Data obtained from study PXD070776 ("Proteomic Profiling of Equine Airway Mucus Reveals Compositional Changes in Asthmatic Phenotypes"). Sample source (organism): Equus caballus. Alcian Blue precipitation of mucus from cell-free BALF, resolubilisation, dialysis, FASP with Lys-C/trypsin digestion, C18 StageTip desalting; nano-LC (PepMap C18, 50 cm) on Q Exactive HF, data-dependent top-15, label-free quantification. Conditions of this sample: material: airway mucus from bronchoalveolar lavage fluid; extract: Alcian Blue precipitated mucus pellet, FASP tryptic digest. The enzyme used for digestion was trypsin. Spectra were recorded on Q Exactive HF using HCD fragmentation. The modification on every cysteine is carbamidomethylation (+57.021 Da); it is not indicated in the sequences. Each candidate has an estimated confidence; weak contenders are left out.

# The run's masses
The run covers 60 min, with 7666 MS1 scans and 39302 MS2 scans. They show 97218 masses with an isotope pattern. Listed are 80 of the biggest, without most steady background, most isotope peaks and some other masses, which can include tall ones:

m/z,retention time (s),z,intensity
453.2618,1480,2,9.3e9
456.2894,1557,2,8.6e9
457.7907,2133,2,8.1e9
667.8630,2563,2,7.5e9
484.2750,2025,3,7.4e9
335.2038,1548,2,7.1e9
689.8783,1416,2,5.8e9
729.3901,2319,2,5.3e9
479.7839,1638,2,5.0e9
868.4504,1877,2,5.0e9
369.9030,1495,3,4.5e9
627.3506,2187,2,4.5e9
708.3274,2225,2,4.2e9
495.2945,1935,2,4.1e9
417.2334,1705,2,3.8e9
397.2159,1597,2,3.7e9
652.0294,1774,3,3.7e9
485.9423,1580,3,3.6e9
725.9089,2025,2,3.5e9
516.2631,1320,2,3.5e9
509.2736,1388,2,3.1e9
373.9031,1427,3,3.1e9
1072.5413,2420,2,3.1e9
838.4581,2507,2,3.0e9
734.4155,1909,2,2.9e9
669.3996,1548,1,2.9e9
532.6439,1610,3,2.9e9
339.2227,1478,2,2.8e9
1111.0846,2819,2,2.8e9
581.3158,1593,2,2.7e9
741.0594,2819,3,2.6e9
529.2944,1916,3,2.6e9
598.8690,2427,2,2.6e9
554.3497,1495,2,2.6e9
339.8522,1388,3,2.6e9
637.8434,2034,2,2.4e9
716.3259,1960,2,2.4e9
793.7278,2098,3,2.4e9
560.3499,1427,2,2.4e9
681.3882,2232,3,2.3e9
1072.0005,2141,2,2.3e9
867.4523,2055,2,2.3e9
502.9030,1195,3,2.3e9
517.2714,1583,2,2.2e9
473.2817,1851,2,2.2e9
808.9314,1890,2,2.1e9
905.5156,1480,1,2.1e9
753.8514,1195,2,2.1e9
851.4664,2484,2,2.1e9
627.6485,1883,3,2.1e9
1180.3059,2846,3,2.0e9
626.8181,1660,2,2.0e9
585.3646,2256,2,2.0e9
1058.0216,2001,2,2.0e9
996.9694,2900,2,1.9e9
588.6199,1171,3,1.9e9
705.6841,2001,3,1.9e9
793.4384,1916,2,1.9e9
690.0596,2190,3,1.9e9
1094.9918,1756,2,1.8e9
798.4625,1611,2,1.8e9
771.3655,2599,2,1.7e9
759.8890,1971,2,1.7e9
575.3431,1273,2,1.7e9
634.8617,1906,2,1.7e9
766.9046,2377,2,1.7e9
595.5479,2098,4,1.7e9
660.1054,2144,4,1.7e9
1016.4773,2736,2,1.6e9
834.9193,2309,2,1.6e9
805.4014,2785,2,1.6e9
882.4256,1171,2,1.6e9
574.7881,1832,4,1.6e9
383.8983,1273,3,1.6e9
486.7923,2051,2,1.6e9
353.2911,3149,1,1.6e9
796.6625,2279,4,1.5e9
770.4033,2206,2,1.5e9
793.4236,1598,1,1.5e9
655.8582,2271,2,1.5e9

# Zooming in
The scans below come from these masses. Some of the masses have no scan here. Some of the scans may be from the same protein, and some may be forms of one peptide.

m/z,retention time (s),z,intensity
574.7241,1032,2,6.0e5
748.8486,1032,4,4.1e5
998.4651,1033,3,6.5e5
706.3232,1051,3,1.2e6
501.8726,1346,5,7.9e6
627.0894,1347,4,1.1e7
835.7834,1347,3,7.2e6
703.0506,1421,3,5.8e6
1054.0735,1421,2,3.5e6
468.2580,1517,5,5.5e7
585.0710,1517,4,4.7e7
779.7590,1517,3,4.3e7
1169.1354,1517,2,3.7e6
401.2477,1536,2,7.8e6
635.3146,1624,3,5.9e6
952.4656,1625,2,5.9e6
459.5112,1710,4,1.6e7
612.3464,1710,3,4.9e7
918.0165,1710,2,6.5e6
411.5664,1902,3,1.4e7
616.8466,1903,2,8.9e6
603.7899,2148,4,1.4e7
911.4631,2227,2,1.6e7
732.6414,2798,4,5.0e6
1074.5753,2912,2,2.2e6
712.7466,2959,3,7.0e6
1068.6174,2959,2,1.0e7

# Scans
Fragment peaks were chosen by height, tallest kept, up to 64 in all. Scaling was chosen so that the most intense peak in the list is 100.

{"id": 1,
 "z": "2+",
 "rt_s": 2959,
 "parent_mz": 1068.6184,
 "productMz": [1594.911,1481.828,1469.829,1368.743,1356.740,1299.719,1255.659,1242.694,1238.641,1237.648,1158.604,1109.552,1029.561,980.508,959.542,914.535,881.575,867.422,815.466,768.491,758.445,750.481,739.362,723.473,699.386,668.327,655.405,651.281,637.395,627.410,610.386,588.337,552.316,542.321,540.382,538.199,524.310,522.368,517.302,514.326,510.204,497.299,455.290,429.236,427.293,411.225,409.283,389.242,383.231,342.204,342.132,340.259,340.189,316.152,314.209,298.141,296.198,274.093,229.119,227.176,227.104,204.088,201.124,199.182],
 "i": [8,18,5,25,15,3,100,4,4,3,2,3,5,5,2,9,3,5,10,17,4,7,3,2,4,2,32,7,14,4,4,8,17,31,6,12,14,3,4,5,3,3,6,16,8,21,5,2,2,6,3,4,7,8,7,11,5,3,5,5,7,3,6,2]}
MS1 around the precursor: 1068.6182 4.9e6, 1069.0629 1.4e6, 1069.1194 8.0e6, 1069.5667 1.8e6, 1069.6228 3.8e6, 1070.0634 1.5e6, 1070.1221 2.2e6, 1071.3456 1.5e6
Annotation: 389.242 is y3, 517.302 is y4, 588.337 is y5, 758.445 is y7, 815.466 is y8, 914.535 is y9, 1029.561 is y10, 1158.604 is y11, 1255.659 is y12, 1368.743 is y13, 1481.828 is y14, 1594.911 is y15, 229.119 is b2, 316.152 is b3, 429.236 is b4, 542.321 is b5, 655.405 is b6, 768.491 is b7, 881.575 is b8, 1237.648 is y12-18, 1238.641 is y12-17, 298.141 is b3-18, 411.225 is b4-18, 524.310 is b5-18, 637.395 is b6-18, 750.481 is b7-18, 201.124 is a2, 514.326 is a5, 627.410 is a6, 199.182 is int. LL-28, 227.104 is int. PE, 227.176 is int. LL, 296.198 is int. LSL-18, 314.209 is int. LSL, 340.189 is int. LPE, 340.259 is int. LLI, 342.132 is int. PED, 427.293 is int. LSLL
Candidates:
* DLSLLILLPEDVGGLAQLEK	very strong
From: Serpin B10 (SERPINB10, A0A5F5PNC6)
Probably co-isolated: CPAPELLGGPSVFIFPPNPK, charge 2, m/z 1069.07; its peaks: 552.316 is y5, 699.386 is y6, 959.542 is y8, 1242.694 is y11, 1299.719 is y12, 1356.740 is y13, 1469.829 is y14

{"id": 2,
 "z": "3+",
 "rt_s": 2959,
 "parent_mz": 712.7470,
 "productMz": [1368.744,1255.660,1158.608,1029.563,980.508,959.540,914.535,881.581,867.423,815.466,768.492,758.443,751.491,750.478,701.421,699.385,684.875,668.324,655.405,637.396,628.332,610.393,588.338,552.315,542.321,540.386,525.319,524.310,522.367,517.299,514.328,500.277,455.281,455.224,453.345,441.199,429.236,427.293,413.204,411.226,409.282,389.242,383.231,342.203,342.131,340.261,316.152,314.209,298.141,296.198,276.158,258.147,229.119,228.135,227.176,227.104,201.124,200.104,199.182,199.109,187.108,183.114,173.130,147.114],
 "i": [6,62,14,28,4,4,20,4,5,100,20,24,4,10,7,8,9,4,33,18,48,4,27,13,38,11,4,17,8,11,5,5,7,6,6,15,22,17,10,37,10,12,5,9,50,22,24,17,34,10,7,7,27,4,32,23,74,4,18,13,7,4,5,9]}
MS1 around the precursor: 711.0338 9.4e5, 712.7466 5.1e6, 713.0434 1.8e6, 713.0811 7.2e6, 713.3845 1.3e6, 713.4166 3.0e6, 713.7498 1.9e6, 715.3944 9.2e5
Same neutral mass as scan 1, in a different charge state and at about the same time. The peaks in common include that scan's y5, y7, y8, y9, y10, y11, y12 and y13.
Annotation: 147.114 is y1, 276.158 is y2, 389.242 is y3, 517.299 is y4, 588.338 is y5, 701.421 is y6, 758.443 is y7, 815.466 is y8, 914.535 is y9, 1029.563 is y10, 1158.608 is y11, 1255.660 is y12, 628.332 is y12(2+), 1368.744 is y13, 684.875 is y13(2+), 229.119 is b2, 316.152 is b3, 429.236 is b4, 542.321 is b5, 655.405 is b6, 768.492 is b7, 881.581 is b8, 258.147 is y2-18, 500.277 is y4-17, 298.141 is b3-18, 411.226 is b4-18, 524.310 is b5-18, 637.396 is b6-18, 750.478 is b7-18, 201.124 is a2, 514.328 is a5, 199.109 is int. PE-28, 199.182 is int. LL-28, 200.104 is int. AQ, 227.104 is int. PE, 227.176 is int. LL, 228.135 is int. GGL, 296.198 is int. LSL-18, 314.209 is int. LSL, 340.261 is int. LLI, 342.131 is int. PED, 427.293 is int. LSLL, 441.199 is int. PEDV, 453.345 is int. LLIL
Candidates:
* DLSLLILLPEDVGGLAQLEK	very strong
From: Serpin B10 (SERPINB10, A0A5F5PNC6)

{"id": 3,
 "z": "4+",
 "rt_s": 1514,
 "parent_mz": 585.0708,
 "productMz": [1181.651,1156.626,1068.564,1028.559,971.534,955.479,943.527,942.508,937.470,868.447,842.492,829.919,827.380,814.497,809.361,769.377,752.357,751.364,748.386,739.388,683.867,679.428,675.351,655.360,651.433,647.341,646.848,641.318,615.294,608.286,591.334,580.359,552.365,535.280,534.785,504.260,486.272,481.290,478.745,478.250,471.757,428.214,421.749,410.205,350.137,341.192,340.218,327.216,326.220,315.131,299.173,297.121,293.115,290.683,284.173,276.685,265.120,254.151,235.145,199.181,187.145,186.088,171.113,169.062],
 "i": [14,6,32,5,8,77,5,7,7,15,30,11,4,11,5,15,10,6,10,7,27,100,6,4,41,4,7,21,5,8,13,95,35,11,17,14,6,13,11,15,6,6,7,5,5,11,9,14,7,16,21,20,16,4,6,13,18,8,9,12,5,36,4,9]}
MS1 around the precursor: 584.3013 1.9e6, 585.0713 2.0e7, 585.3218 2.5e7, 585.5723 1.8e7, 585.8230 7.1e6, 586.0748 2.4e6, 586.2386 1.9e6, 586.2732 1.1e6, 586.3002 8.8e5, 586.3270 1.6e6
Annotation: 284.173 is y2, 341.192 is y3, 504.260 is y4, 641.318 is y5, 769.377 is y6, 868.447 is y7, 955.479 is y8, 1068.564 is y9, 534.785 is y9(2+), 1181.651 is y10, 591.334 is y10(2+), 655.360 is y11(2+), 683.867 is y12(2+), 748.386 is y13(2+), 829.919 is y14(2+), 171.113 is b2, 327.216 is b3, 481.290 is b5, 580.359 is b6, 290.683 is b6(2+), 679.428 is b7, 340.218 is b7(2+), 842.492 is b8, 421.749 is b8(2+), 971.534 is b9, 486.272 is b9(2+), 1028.559 is b10, 1156.626 is b11, 752.357 is y6-17, 937.470 is y8-18, 646.848 is y11-17(2+), 675.351 is y12-17(2+), 739.388 is y13-18(2+), 552.365 is a6, 651.433 is a7, 814.497 is a8, 186.088 is int. GQ, 254.151 is int. PGV, 265.120 is int. YE-28, 293.115 is int. YE, 297.121 is int. EGQ-18, 299.173 is int. GQL, 315.131 is int. EGQ, 350.137 is int. YEG, 428.214 is int. EGQL
Candidates:
* GLRPGVVYEGQLISVQHYGHK	very strong
From: Fibronectin (FN1, Q28377)

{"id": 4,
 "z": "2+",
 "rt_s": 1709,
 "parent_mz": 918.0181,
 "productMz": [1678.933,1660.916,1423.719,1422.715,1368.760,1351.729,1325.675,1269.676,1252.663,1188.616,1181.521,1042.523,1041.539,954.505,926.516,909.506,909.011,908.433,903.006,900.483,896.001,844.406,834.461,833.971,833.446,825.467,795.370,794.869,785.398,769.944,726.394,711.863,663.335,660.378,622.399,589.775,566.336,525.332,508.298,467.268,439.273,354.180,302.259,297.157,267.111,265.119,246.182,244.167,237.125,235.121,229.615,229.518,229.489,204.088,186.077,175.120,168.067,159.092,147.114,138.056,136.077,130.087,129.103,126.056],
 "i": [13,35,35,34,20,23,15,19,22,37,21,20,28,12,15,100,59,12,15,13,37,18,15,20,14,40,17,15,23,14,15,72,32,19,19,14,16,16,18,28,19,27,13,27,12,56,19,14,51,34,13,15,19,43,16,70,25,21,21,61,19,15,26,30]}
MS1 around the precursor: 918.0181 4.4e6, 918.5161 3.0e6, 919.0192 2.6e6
Annotation: 175.120 is y1, 525.332 is y4, 825.467 is y7, 954.505 is y8, 1269.676 is y11, 1368.760 is y12, 769.944 is y14(2+), 833.971 is y15(2+), 297.157 is b3, 354.180 is b4, 467.268 is b5, 566.336 is b6, 1660.916 is b16, 508.298 is y4-17, 1252.663 is y11-17, 1351.729 is y12-17, 909.011 is precursor-18(2+), 909.506 is precursor-17(2+)
Candidates:
* PAQGIVTTLENVSPPRR	very strong
From: Fibronectin (FN1, Q28377)

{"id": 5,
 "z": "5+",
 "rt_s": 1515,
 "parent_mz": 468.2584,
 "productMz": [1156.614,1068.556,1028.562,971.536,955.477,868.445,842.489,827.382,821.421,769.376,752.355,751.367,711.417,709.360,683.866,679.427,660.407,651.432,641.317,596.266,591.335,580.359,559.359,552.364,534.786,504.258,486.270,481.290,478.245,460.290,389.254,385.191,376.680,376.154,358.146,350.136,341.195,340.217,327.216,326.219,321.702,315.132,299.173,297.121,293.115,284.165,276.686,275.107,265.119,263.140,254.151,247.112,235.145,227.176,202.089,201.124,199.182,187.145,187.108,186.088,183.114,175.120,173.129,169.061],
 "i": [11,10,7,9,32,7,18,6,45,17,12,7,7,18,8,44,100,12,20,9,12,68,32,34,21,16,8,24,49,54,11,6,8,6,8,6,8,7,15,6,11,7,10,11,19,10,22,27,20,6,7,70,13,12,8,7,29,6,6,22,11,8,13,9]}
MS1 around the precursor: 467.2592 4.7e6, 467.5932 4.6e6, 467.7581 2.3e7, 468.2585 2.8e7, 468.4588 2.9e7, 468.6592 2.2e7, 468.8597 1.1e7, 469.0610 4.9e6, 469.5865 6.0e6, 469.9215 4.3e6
Same neutral mass as scan 3, in a different charge state and at about the same time. Shared peaks include scan 3's y4, y5, y6, y7, y8, y9, y9(2+) and y12(2+).
Annotation: 341.195 is y3, 504.258 is y4, 641.317 is y5, 769.376 is y6, 385.191 is y6(2+), 868.445 is y7, 955.477 is y8, 478.245 is y8(2+), 1068.556 is y9, 534.786 is y9(2+), 683.866 is y12(2+), 327.216 is b3, 481.290 is b5, 580.359 is b6, 679.427 is b7, 340.217 is b7(2+), 842.489 is b8, 971.536 is b9, 486.270 is b9(2+), 1028.562 is b10, 1156.614 is b11, 752.355 is y6-17, 376.680 is y6-17(2+), 552.364 is a6, 651.432 is a7, 254.151 is int. PGV, 297.121 is int. EGQ-18, 299.173 is int. GQL, 315.132 is int. EGQ, 350.136 is int. YEG
Candidates:
* GLRPGVVYEGQLISVQHYGHK	very strong
From: Fibronectin (FN1, Q28377)

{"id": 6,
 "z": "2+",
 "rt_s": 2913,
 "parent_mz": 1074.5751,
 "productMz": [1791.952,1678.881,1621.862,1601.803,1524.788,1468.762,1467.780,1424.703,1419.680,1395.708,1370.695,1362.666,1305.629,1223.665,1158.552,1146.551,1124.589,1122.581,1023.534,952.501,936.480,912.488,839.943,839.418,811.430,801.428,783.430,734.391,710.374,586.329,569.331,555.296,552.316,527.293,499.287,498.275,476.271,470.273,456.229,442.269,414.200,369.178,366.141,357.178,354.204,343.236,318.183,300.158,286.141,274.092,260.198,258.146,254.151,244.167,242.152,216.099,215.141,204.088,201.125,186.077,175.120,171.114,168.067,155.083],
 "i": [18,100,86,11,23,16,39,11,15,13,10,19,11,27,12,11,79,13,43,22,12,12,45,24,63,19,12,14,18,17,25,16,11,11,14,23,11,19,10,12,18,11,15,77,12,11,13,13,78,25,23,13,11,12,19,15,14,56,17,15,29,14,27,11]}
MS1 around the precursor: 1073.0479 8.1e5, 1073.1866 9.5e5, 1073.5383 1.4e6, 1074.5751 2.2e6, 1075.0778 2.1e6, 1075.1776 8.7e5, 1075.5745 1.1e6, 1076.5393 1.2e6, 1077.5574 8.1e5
Annotation: 260.198 is y2, 476.271 is y4, 710.374 is y6, 839.418 is y7, 952.501 is y8, 1023.534 is y9, 1124.589 is y10, 1223.665 is y11, 1467.780 is y13, 734.391 is y13(2+), 1524.788 is y14, 1621.862 is y15, 811.430 is y15(2+), 1678.881 is y16, 839.943 is y16(2+), 1791.952 is y17, 286.141 is b3, 357.178 is b4, 258.146 is a3, 155.083 is int. GP, 171.114 is int. GL, 201.125 is int. VT, 242.152 is int. GLA, 498.275 is int. PGPFV
Candidates:
* DGLALGPGPFVTALEYATDIK	very strong
From: Haloacid dehalogenase-like hydrolase domain-containing protein 2 (HDHD2, F6PRF1)

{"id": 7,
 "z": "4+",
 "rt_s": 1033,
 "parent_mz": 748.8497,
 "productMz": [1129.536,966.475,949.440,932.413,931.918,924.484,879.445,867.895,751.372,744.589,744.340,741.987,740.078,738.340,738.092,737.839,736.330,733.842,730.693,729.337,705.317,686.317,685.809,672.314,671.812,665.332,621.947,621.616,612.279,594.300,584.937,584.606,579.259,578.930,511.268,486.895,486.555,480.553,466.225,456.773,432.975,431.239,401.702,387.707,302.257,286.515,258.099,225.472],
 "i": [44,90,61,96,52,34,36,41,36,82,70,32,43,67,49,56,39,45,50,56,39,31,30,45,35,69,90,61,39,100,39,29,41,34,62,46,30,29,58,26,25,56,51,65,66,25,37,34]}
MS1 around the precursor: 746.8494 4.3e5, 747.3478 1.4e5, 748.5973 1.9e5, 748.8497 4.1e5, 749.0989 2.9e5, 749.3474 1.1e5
Annotation: 431.239 is y3, 594.300 is y4, 511.268 is b5, 665.332 is b7, 401.702 is b8(2+), 466.225 is b9(2+), 685.809 is b14(2+), 729.337 is b15(2+), 486.555 is b15(3+), 867.895 is b17(2+), 578.930 is b17(3+), 931.918 is b18(2+), 621.616 is b18(3+), 949.440 is y15-18(2+), 579.259 is b17(3+) isotope, 621.947 is b18(3+) isotope, 686.317 is b14(2+) isotope, 932.413 is b18(2+) isotope
Candidates:
* RPGAEPGHEGSTGHSYNQYSQRYQQR at M+2	very weak
* RPGAEPGHEGSTGHSYNQYSQ[+0.9840]RYQQR at M+1	very weak
* RPGAEPGHEGSTGHSYNQ[+0.9840]YSQRYQQR at M+1	very weak
* RPGAEPGHEGSTGHSYN[+0.9840]QYSQRYQQR at M+1	very weak
From: Fibronectin (FN1, Q28377)

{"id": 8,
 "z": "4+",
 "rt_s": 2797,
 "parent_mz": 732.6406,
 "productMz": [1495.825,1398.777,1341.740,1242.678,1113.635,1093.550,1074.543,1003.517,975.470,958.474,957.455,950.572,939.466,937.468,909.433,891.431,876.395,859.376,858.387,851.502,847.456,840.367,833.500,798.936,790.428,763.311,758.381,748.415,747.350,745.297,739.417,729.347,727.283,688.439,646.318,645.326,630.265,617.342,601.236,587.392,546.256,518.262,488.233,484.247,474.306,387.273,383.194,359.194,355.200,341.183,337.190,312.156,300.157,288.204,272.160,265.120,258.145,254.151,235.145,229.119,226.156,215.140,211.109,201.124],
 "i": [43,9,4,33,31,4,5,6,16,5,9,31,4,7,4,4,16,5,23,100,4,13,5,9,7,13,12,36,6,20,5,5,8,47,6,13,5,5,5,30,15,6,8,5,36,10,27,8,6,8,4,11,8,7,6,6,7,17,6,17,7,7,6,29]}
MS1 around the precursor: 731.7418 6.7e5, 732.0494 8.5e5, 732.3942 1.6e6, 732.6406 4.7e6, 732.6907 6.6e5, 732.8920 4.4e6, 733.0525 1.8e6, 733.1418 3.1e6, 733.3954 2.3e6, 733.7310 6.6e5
Annotation: 288.204 is y2, 387.273 is y3, 474.306 is y4, 587.392 is y5, 688.439 is y6, 851.502 is y7, 950.572 is y8, 1113.635 is y9, 1242.678 is y10, 1341.740 is y11, 1398.777 is y12, 1495.825 is y13, 748.415 is y13(2+), 798.936 is y14(2+), 229.119 is b2, 763.311 is b8, 876.395 is b9, 975.470 is b10, 1074.543 is b11, 739.417 is y13-18(2+), 790.428 is y14-17(2+), 211.109 is b2-18, 312.156 is b3-18, 745.297 is b8-18, 858.387 is b9-18, 957.455 is b10-18, 201.124 is a2, 215.140 is int. LT, 254.151 is int. PGV, 258.145 is int. GSI, 265.120 is int. YT, 272.160 is int. GLT, 355.200 is int. TPGV, 359.194 is int. SGLT, 383.194 is int. PGVE, 546.256 is int. PGVEY, 645.326 is int. PGVEYV
Candidates:
* EVTSDSGSIVVSGLTPGVEYVYTISVLR	very strong
From: Fibronectin (FN1, Q28377)

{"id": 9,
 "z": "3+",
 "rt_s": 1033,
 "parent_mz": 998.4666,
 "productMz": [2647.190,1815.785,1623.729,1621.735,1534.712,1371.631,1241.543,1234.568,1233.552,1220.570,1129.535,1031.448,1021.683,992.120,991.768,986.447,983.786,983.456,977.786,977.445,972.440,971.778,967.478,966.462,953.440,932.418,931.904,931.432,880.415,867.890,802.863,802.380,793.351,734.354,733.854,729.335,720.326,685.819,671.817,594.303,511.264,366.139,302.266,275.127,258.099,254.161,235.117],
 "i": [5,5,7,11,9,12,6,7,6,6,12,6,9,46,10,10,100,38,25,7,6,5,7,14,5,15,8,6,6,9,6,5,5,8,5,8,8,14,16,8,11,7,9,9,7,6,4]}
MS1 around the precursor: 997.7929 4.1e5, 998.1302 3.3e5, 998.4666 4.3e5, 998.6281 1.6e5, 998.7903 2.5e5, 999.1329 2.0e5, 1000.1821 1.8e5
Annotation: 594.303 is y4, 966.462 is y7, 1129.535 is y8, 1371.631 is y10, 1534.712 is y11, 1621.735 is y12, 1815.785 is y14, 254.161 is b2, 511.264 is b5, 802.380 is b8, 931.432 is b9, 1233.552 is b13, 685.819 is b14(2+), 729.335 is b15(2+), 867.890 is b17(2+), 931.904 is b18(2+), 802.863 is y12-17(2+), 720.326 is b15-18(2+), 991.768 is precursor-18(3+), 992.120 is precursor-17(3+)
Candidates:
* RPGAEPGHEGSTGHSYNQYSQ[+0.9840]RYQQR at M+2	weak
* RPGAEPGHEGSTGHSYNQYSQRYQQR at M+3	very weak
* RPGAEPGHEGSTGHSYNQ[+0.9840]YSQRYQQR at M+2	very weak
* RPGAEPGHEGSTGHSYNQYSQRYQ[+0.9840]QR at M+2	very weak
From: Fibronectin (FN1, Q28377), if the peptide is right

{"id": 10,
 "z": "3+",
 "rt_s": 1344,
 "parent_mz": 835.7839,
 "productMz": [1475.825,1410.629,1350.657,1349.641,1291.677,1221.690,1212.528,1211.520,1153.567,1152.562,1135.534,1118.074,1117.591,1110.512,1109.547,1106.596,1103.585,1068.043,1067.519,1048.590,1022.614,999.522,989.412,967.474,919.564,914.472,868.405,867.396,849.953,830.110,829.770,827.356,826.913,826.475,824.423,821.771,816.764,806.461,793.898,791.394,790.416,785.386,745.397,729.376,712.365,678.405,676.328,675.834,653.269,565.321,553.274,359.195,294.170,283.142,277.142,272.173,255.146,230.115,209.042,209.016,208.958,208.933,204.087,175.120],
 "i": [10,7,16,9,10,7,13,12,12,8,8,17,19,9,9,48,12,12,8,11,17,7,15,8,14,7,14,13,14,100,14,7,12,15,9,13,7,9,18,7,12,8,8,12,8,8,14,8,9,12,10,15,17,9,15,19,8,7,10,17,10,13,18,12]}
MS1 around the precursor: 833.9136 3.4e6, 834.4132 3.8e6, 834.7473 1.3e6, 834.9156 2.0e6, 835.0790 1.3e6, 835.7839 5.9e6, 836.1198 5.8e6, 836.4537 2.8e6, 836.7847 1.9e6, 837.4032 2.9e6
Annotation: 175.120 is y1, 272.173 is y2, 565.321 is y5, 678.405 is y6, 806.461 is y7, 919.564 is y8, 1048.590 is y9, 1291.677 is y11, 849.953 is y15(2+), 1106.596 is y19(2+), 294.170 is b2, 729.376 is b12(2+), 793.898 is b13(2+), 914.472 is b15(2+), 999.522 is b17(2+), 1068.043 is b18(2+), 1117.591 is b19(2+), 255.146 is y2-17, 277.142 is b2-17, 790.416 is b6-17, 785.386 is b13-17(2+), 829.770 is precursor-18(3+), 830.110 is precursor-17(3+)
Candidates:
* HRPRPYPPNVNEEIQIGHVPR	very strong
From: Fibronectin (FN1, Q28377)

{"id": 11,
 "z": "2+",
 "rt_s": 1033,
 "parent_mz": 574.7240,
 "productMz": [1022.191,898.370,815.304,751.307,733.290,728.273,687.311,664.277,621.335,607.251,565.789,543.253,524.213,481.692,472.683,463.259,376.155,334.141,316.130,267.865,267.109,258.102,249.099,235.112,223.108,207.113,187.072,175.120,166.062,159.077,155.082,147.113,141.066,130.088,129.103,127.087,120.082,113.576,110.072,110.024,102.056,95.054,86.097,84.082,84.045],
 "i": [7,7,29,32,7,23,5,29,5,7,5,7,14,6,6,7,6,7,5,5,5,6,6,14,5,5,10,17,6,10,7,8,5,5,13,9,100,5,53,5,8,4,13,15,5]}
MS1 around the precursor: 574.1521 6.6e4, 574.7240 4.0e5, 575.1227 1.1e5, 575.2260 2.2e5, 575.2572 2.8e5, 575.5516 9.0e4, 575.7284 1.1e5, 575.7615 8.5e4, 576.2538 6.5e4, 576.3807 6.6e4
Annotation: 175.120 is y1, 524.213 is y4, 728.273 is y6, 815.304 is y7, 481.692 is y8(2+), 187.072 is b2, 334.141 is b3, 607.251 is y5-64, 664.277 is y6-64, 751.307 is y7-64, 898.370 is y8-64, 472.683 is y8-18(2+), 316.130 is b3-18, 159.077 is a2, 120.082 is imm(F)
Candidates:
* ADFSGM[+15.9949]SM[+15.9949]DR	very strong
From: Serpin B10 (SERPINB10, A0A5F5PNC6)

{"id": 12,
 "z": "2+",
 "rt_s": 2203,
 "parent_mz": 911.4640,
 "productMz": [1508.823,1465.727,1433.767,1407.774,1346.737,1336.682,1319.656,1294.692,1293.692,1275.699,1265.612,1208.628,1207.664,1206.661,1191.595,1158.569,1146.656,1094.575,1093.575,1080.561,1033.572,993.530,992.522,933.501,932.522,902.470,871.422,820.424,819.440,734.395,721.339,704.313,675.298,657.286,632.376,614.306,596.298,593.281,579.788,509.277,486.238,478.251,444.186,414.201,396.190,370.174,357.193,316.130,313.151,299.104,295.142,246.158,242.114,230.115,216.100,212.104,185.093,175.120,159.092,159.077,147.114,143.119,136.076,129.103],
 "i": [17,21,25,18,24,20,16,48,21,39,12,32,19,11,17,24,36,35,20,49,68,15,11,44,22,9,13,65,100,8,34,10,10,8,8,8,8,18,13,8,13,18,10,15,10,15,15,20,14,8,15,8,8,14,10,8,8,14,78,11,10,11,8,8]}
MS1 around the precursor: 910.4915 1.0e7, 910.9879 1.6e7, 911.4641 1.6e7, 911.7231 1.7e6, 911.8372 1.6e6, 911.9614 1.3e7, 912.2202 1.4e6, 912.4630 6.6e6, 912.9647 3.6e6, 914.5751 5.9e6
Annotation: 147.114 is y1, 478.251 is y4, 593.281 is y5, 721.339 is y6, 933.501 is y8, 1080.561 is y9, 1208.628 is y10, 1336.682 is y11, 1465.727 is y12, 357.193 is b3, 486.238 is b4, 129.103 is y1-18, 704.313 is y6-17, 1191.595 is y10-17, 596.298 is y10-17(2+), 1319.656 is y11-17, 871.422 is b7-18, 143.119 is a2, 159.092 is imm(W)
Candidates:
* GIWEQQFLVQDTTEK	very strong
From: Serpin B10 (SERPINB10, A0A5F5PNC6)

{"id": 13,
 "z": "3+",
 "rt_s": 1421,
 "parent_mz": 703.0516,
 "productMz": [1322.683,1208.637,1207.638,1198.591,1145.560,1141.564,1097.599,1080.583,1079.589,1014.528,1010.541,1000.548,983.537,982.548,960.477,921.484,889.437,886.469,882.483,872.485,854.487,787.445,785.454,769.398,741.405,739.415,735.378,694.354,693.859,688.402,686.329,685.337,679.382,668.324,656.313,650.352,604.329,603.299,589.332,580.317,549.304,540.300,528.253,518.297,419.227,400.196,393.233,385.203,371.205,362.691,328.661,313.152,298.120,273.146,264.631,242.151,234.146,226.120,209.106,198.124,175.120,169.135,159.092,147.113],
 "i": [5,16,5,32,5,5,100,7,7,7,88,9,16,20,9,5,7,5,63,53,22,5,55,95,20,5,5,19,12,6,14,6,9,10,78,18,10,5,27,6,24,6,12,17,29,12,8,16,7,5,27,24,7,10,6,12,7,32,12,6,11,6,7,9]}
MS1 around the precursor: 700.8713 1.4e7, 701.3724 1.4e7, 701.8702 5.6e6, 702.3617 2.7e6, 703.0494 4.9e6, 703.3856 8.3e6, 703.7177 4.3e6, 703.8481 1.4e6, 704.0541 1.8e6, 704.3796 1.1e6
Annotation: 147.113 is y1, 234.146 is y2, 419.227 is y4, 518.297 is y5, 589.332 is y6, 688.402 is y7, 785.454 is y8, 393.233 is y8(2+), 872.485 is y9, 1000.548 is y10, 1097.599 is y11, 549.304 is y11(2+), 400.196 is b3, 528.253 is b4, 264.631 is b4(2+), 656.313 is b5, 328.661 is b5(2+), 769.398 is b6, 385.203 is b6(2+), 882.483 is b7, 1010.541 is b8, 1322.683 is b11, 1079.589 is y11-18, 1080.583 is y11-17, 540.300 is y11-18(2+), 1207.638 is y12-18, 1208.637 is y12-17, 604.329 is y12-18(2+), 741.405 is a6, 854.487 is a7, 982.548 is a8, 198.124 is int. QP-28, 226.120 is int. QP, 242.151 is int. QI, 313.152 is int. PQS
Candidates:
* RQDQQIIQPQSPVAVGQSK	very strong
From: Fibronectin (FN1, Q28377)

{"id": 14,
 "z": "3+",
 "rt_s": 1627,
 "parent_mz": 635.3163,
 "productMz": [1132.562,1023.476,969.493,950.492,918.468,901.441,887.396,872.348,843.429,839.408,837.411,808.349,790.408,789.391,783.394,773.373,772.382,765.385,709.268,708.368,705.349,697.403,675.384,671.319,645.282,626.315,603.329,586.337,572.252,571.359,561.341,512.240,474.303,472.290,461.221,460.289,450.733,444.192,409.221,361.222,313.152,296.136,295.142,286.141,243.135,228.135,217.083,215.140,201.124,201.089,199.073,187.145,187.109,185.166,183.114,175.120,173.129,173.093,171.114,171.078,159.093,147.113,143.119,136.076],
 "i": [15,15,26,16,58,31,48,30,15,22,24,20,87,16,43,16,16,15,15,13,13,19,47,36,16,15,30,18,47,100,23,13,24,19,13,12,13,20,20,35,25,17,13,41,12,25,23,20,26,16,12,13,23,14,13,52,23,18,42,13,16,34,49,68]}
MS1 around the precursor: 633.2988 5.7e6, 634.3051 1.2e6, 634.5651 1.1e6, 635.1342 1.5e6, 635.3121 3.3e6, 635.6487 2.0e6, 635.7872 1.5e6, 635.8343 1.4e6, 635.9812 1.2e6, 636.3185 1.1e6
Annotation: 175.120 is y1, 361.222 is y3, 474.303 is y4, 561.341 is y5, 675.384 is y6, 790.408 is y7, 918.468 is y8, 1132.562 is y10, 313.152 is b3, 444.192 is b4, 572.252 is b5, 671.319 is b6, 887.396 is b8, 773.373 is y7-17, 901.441 is y8-17, 450.733 is y8-18(2+), 295.142 is b3-18
Candidates:
* PSQMQVTDVQDNSISVR	very strong
From: Fibronectin (FN1, Q28377)

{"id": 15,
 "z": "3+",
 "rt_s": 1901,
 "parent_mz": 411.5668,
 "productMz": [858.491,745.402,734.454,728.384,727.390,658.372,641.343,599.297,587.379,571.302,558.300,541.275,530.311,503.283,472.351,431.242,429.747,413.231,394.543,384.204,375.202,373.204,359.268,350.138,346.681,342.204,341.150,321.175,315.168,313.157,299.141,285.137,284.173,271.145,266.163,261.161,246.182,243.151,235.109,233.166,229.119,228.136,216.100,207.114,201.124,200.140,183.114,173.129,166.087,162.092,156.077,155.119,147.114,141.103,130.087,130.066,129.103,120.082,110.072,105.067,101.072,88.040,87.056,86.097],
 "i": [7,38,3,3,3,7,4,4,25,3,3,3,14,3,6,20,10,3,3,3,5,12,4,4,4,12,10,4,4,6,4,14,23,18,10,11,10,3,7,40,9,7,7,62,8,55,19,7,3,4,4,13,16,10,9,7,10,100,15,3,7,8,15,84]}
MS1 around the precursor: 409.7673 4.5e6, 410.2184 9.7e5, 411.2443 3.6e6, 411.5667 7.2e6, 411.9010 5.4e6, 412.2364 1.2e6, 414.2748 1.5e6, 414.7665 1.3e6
Annotation: 147.114 is y1, 284.173 is y2, 431.242 is y3, 530.311 is y4, 658.372 is y5, 745.402 is y6, 373.204 is y6(2+), 858.491 is y7, 429.747 is y7(2+), 503.283 is y8(2+), 228.136 is b2, 375.202 is b3, 129.103 is y1-18, 130.087 is y1-17, 266.163 is y2-18, 413.231 is y3-18, 641.343 is y5-17, 321.175 is y5-17(2+), 727.390 is y6-18, 558.300 is b5-17, 87.056 is a1, 200.140 is a2, 173.129 is int. LS-28, 183.114 is int. LS-18, 201.124 is int. LS, 216.100 is int. SQ, 233.166 is int. LF-28, 261.161 is int. LF, 285.137 is int. FH, 315.168 is int. SQV, 384.204 is int. VFH, 86.097 is imm(L/I), 101.072 is imm(Q), 110.072 is imm(H), 120.082 is imm(F)
Candidates:
* NLFLSQVFHK	very strong
From: Serpin B10 (SERPINB10, A0A5F5PNC6)
Probably co-isolated: SFDLLVK, charge 2, m/z 411.24; its peaks: 235.109 is b2, 246.182 is y2, 350.138 is b3, 359.268 is y3, 472.351 is y4, 587.379 is y5

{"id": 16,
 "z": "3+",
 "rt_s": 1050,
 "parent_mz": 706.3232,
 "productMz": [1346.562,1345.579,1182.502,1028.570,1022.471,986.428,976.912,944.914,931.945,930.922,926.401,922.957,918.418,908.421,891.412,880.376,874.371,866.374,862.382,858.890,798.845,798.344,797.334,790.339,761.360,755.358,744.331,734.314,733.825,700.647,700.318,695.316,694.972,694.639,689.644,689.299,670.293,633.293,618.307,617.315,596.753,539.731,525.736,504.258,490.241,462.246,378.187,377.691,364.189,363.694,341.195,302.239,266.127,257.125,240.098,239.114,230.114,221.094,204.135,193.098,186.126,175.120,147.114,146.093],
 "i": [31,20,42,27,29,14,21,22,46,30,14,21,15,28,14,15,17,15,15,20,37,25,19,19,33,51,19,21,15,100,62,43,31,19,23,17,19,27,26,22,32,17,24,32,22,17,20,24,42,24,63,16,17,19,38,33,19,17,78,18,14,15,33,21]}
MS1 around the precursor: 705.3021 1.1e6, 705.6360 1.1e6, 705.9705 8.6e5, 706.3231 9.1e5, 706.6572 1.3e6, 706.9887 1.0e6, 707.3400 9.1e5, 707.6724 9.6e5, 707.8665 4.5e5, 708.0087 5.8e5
Annotation: 147.114 is y1, 204.135 is y2, 341.195 is y3, 504.258 is y4, 633.293 is y5, 761.360 is y6, 908.421 is y7, 1022.471 is y8, 1182.502 is y9, 1345.579 is y10, 874.371 is y13(2+), 930.922 is y14(2+), 257.125 is b2, 186.126 is y2-18, 744.331 is y6-17, 891.412 is y7-17, 797.334 is y12-17(2+), 986.428 is y15-17(2+), 239.114 is b2-18, 240.098 is b2-17, 490.241 is b4-17, 617.315 is b5-18, 618.307 is b5-17, 755.358 is b6-17, 377.691 is b6-18(2+), 378.187 is b6-17(2+), 918.418 is b7-17, 539.731 is b8-17(2+), 596.753 is b9-17(2+), 670.293 is b10-17(2+), 733.825 is b11-18(2+), 734.314 is b11-17(2+), 798.344 is b12-18(2+), 798.845 is b12-17(2+), 880.376 is b13-17(2+), 976.912 is b15-18(2+), 700.318 is precursor-18(3+), 700.647 is precursor-17(3+), 266.127 is int. HQ
Candidates:
* QQLHQHYCNFQEYHGK	very strong
From: Interferon induced protein with tetratricopeptide repeats 3 (IFIT3, F6RN56)

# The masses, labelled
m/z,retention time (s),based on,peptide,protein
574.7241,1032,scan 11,ADFSGM[+15.9949]SM[+15.9949]DR,SERPINB10
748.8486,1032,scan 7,RPGAEPGHEGSTGHSYNQYSQRYQQR at M+2 (uncertain),FN1
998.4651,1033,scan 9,RPGAEPGHEGSTGHSYNQYSQ[+0.9840]RYQQR at M+2 (only a guess),"FN1, if the peptide is right"
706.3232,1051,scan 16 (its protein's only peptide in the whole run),QQLHQHYCNFQEYHGK,IFIT3 (rests on one peptide)
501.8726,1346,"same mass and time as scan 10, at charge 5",HRPRPYPPNVNEEIQIGHVPR,FN1
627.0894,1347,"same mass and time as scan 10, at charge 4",HRPRPYPPNVNEEIQIGHVPR,FN1
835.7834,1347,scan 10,HRPRPYPPNVNEEIQIGHVPR,FN1
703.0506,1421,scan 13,RQDQQIIQPQSPVAVGQSK,FN1
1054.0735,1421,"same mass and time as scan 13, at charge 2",RQDQQIIQPQSPVAVGQSK,FN1
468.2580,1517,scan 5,GLRPGVVYEGQLISVQHYGHK,FN1
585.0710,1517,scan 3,GLRPGVVYEGQLISVQHYGHK,FN1
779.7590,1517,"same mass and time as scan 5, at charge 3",GLRPGVVYEGQLISVQHYGHK,FN1
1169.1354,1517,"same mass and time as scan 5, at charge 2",GLRPGVVYEGQLISVQHYGHK,FN1
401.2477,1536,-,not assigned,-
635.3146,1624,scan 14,PSQMQVTDVQDNSISVR,FN1
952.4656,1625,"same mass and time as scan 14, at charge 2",PSQMQVTDVQDNSISVR,FN1
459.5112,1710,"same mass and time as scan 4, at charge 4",PAQGIVTTLENVSPPRR,FN1
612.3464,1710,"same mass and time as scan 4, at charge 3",PAQGIVTTLENVSPPRR,FN1
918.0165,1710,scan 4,PAQGIVTTLENVSPPRR,FN1
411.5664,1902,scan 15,NLFLSQVFHK,SERPINB10
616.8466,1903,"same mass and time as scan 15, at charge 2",NLFLSQVFHK,SERPINB10
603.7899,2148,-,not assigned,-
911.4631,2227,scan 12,GIWEQQFLVQDTTEK,SERPINB10
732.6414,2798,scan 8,EVTSDSGSIVVSGLTPGVEYVYTISVLR,FN1
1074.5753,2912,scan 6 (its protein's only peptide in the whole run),DGLALGPGPFVTALEYATDIK,HDHD2 (rests on one peptide)
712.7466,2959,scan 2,DLSLLILLPEDVGGLAQLEK,SERPINB10
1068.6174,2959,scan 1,DLSLLILLPEDVGGLAQLEK,SERPINB10

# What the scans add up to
- Scans 1, 2, 11, 12 and 15: 4 peptides of Serpin B10 (SERPINB10, A0A5F5PNC6). These scans cover residues 197-211, 253-272 and 326-345 of its 403 residues.
- Scans 3, 4, 5, 7, 8, 10, 13 and 14: 7 peptides of Fibronectin (FN1, Q28377). These scans cover residues 31-49, 670-690, 1130-1157, 1636-1652, 1894-1910, 2162-2182 and 2426-2451 of its 2477 residues. Scan 9 may belong here too.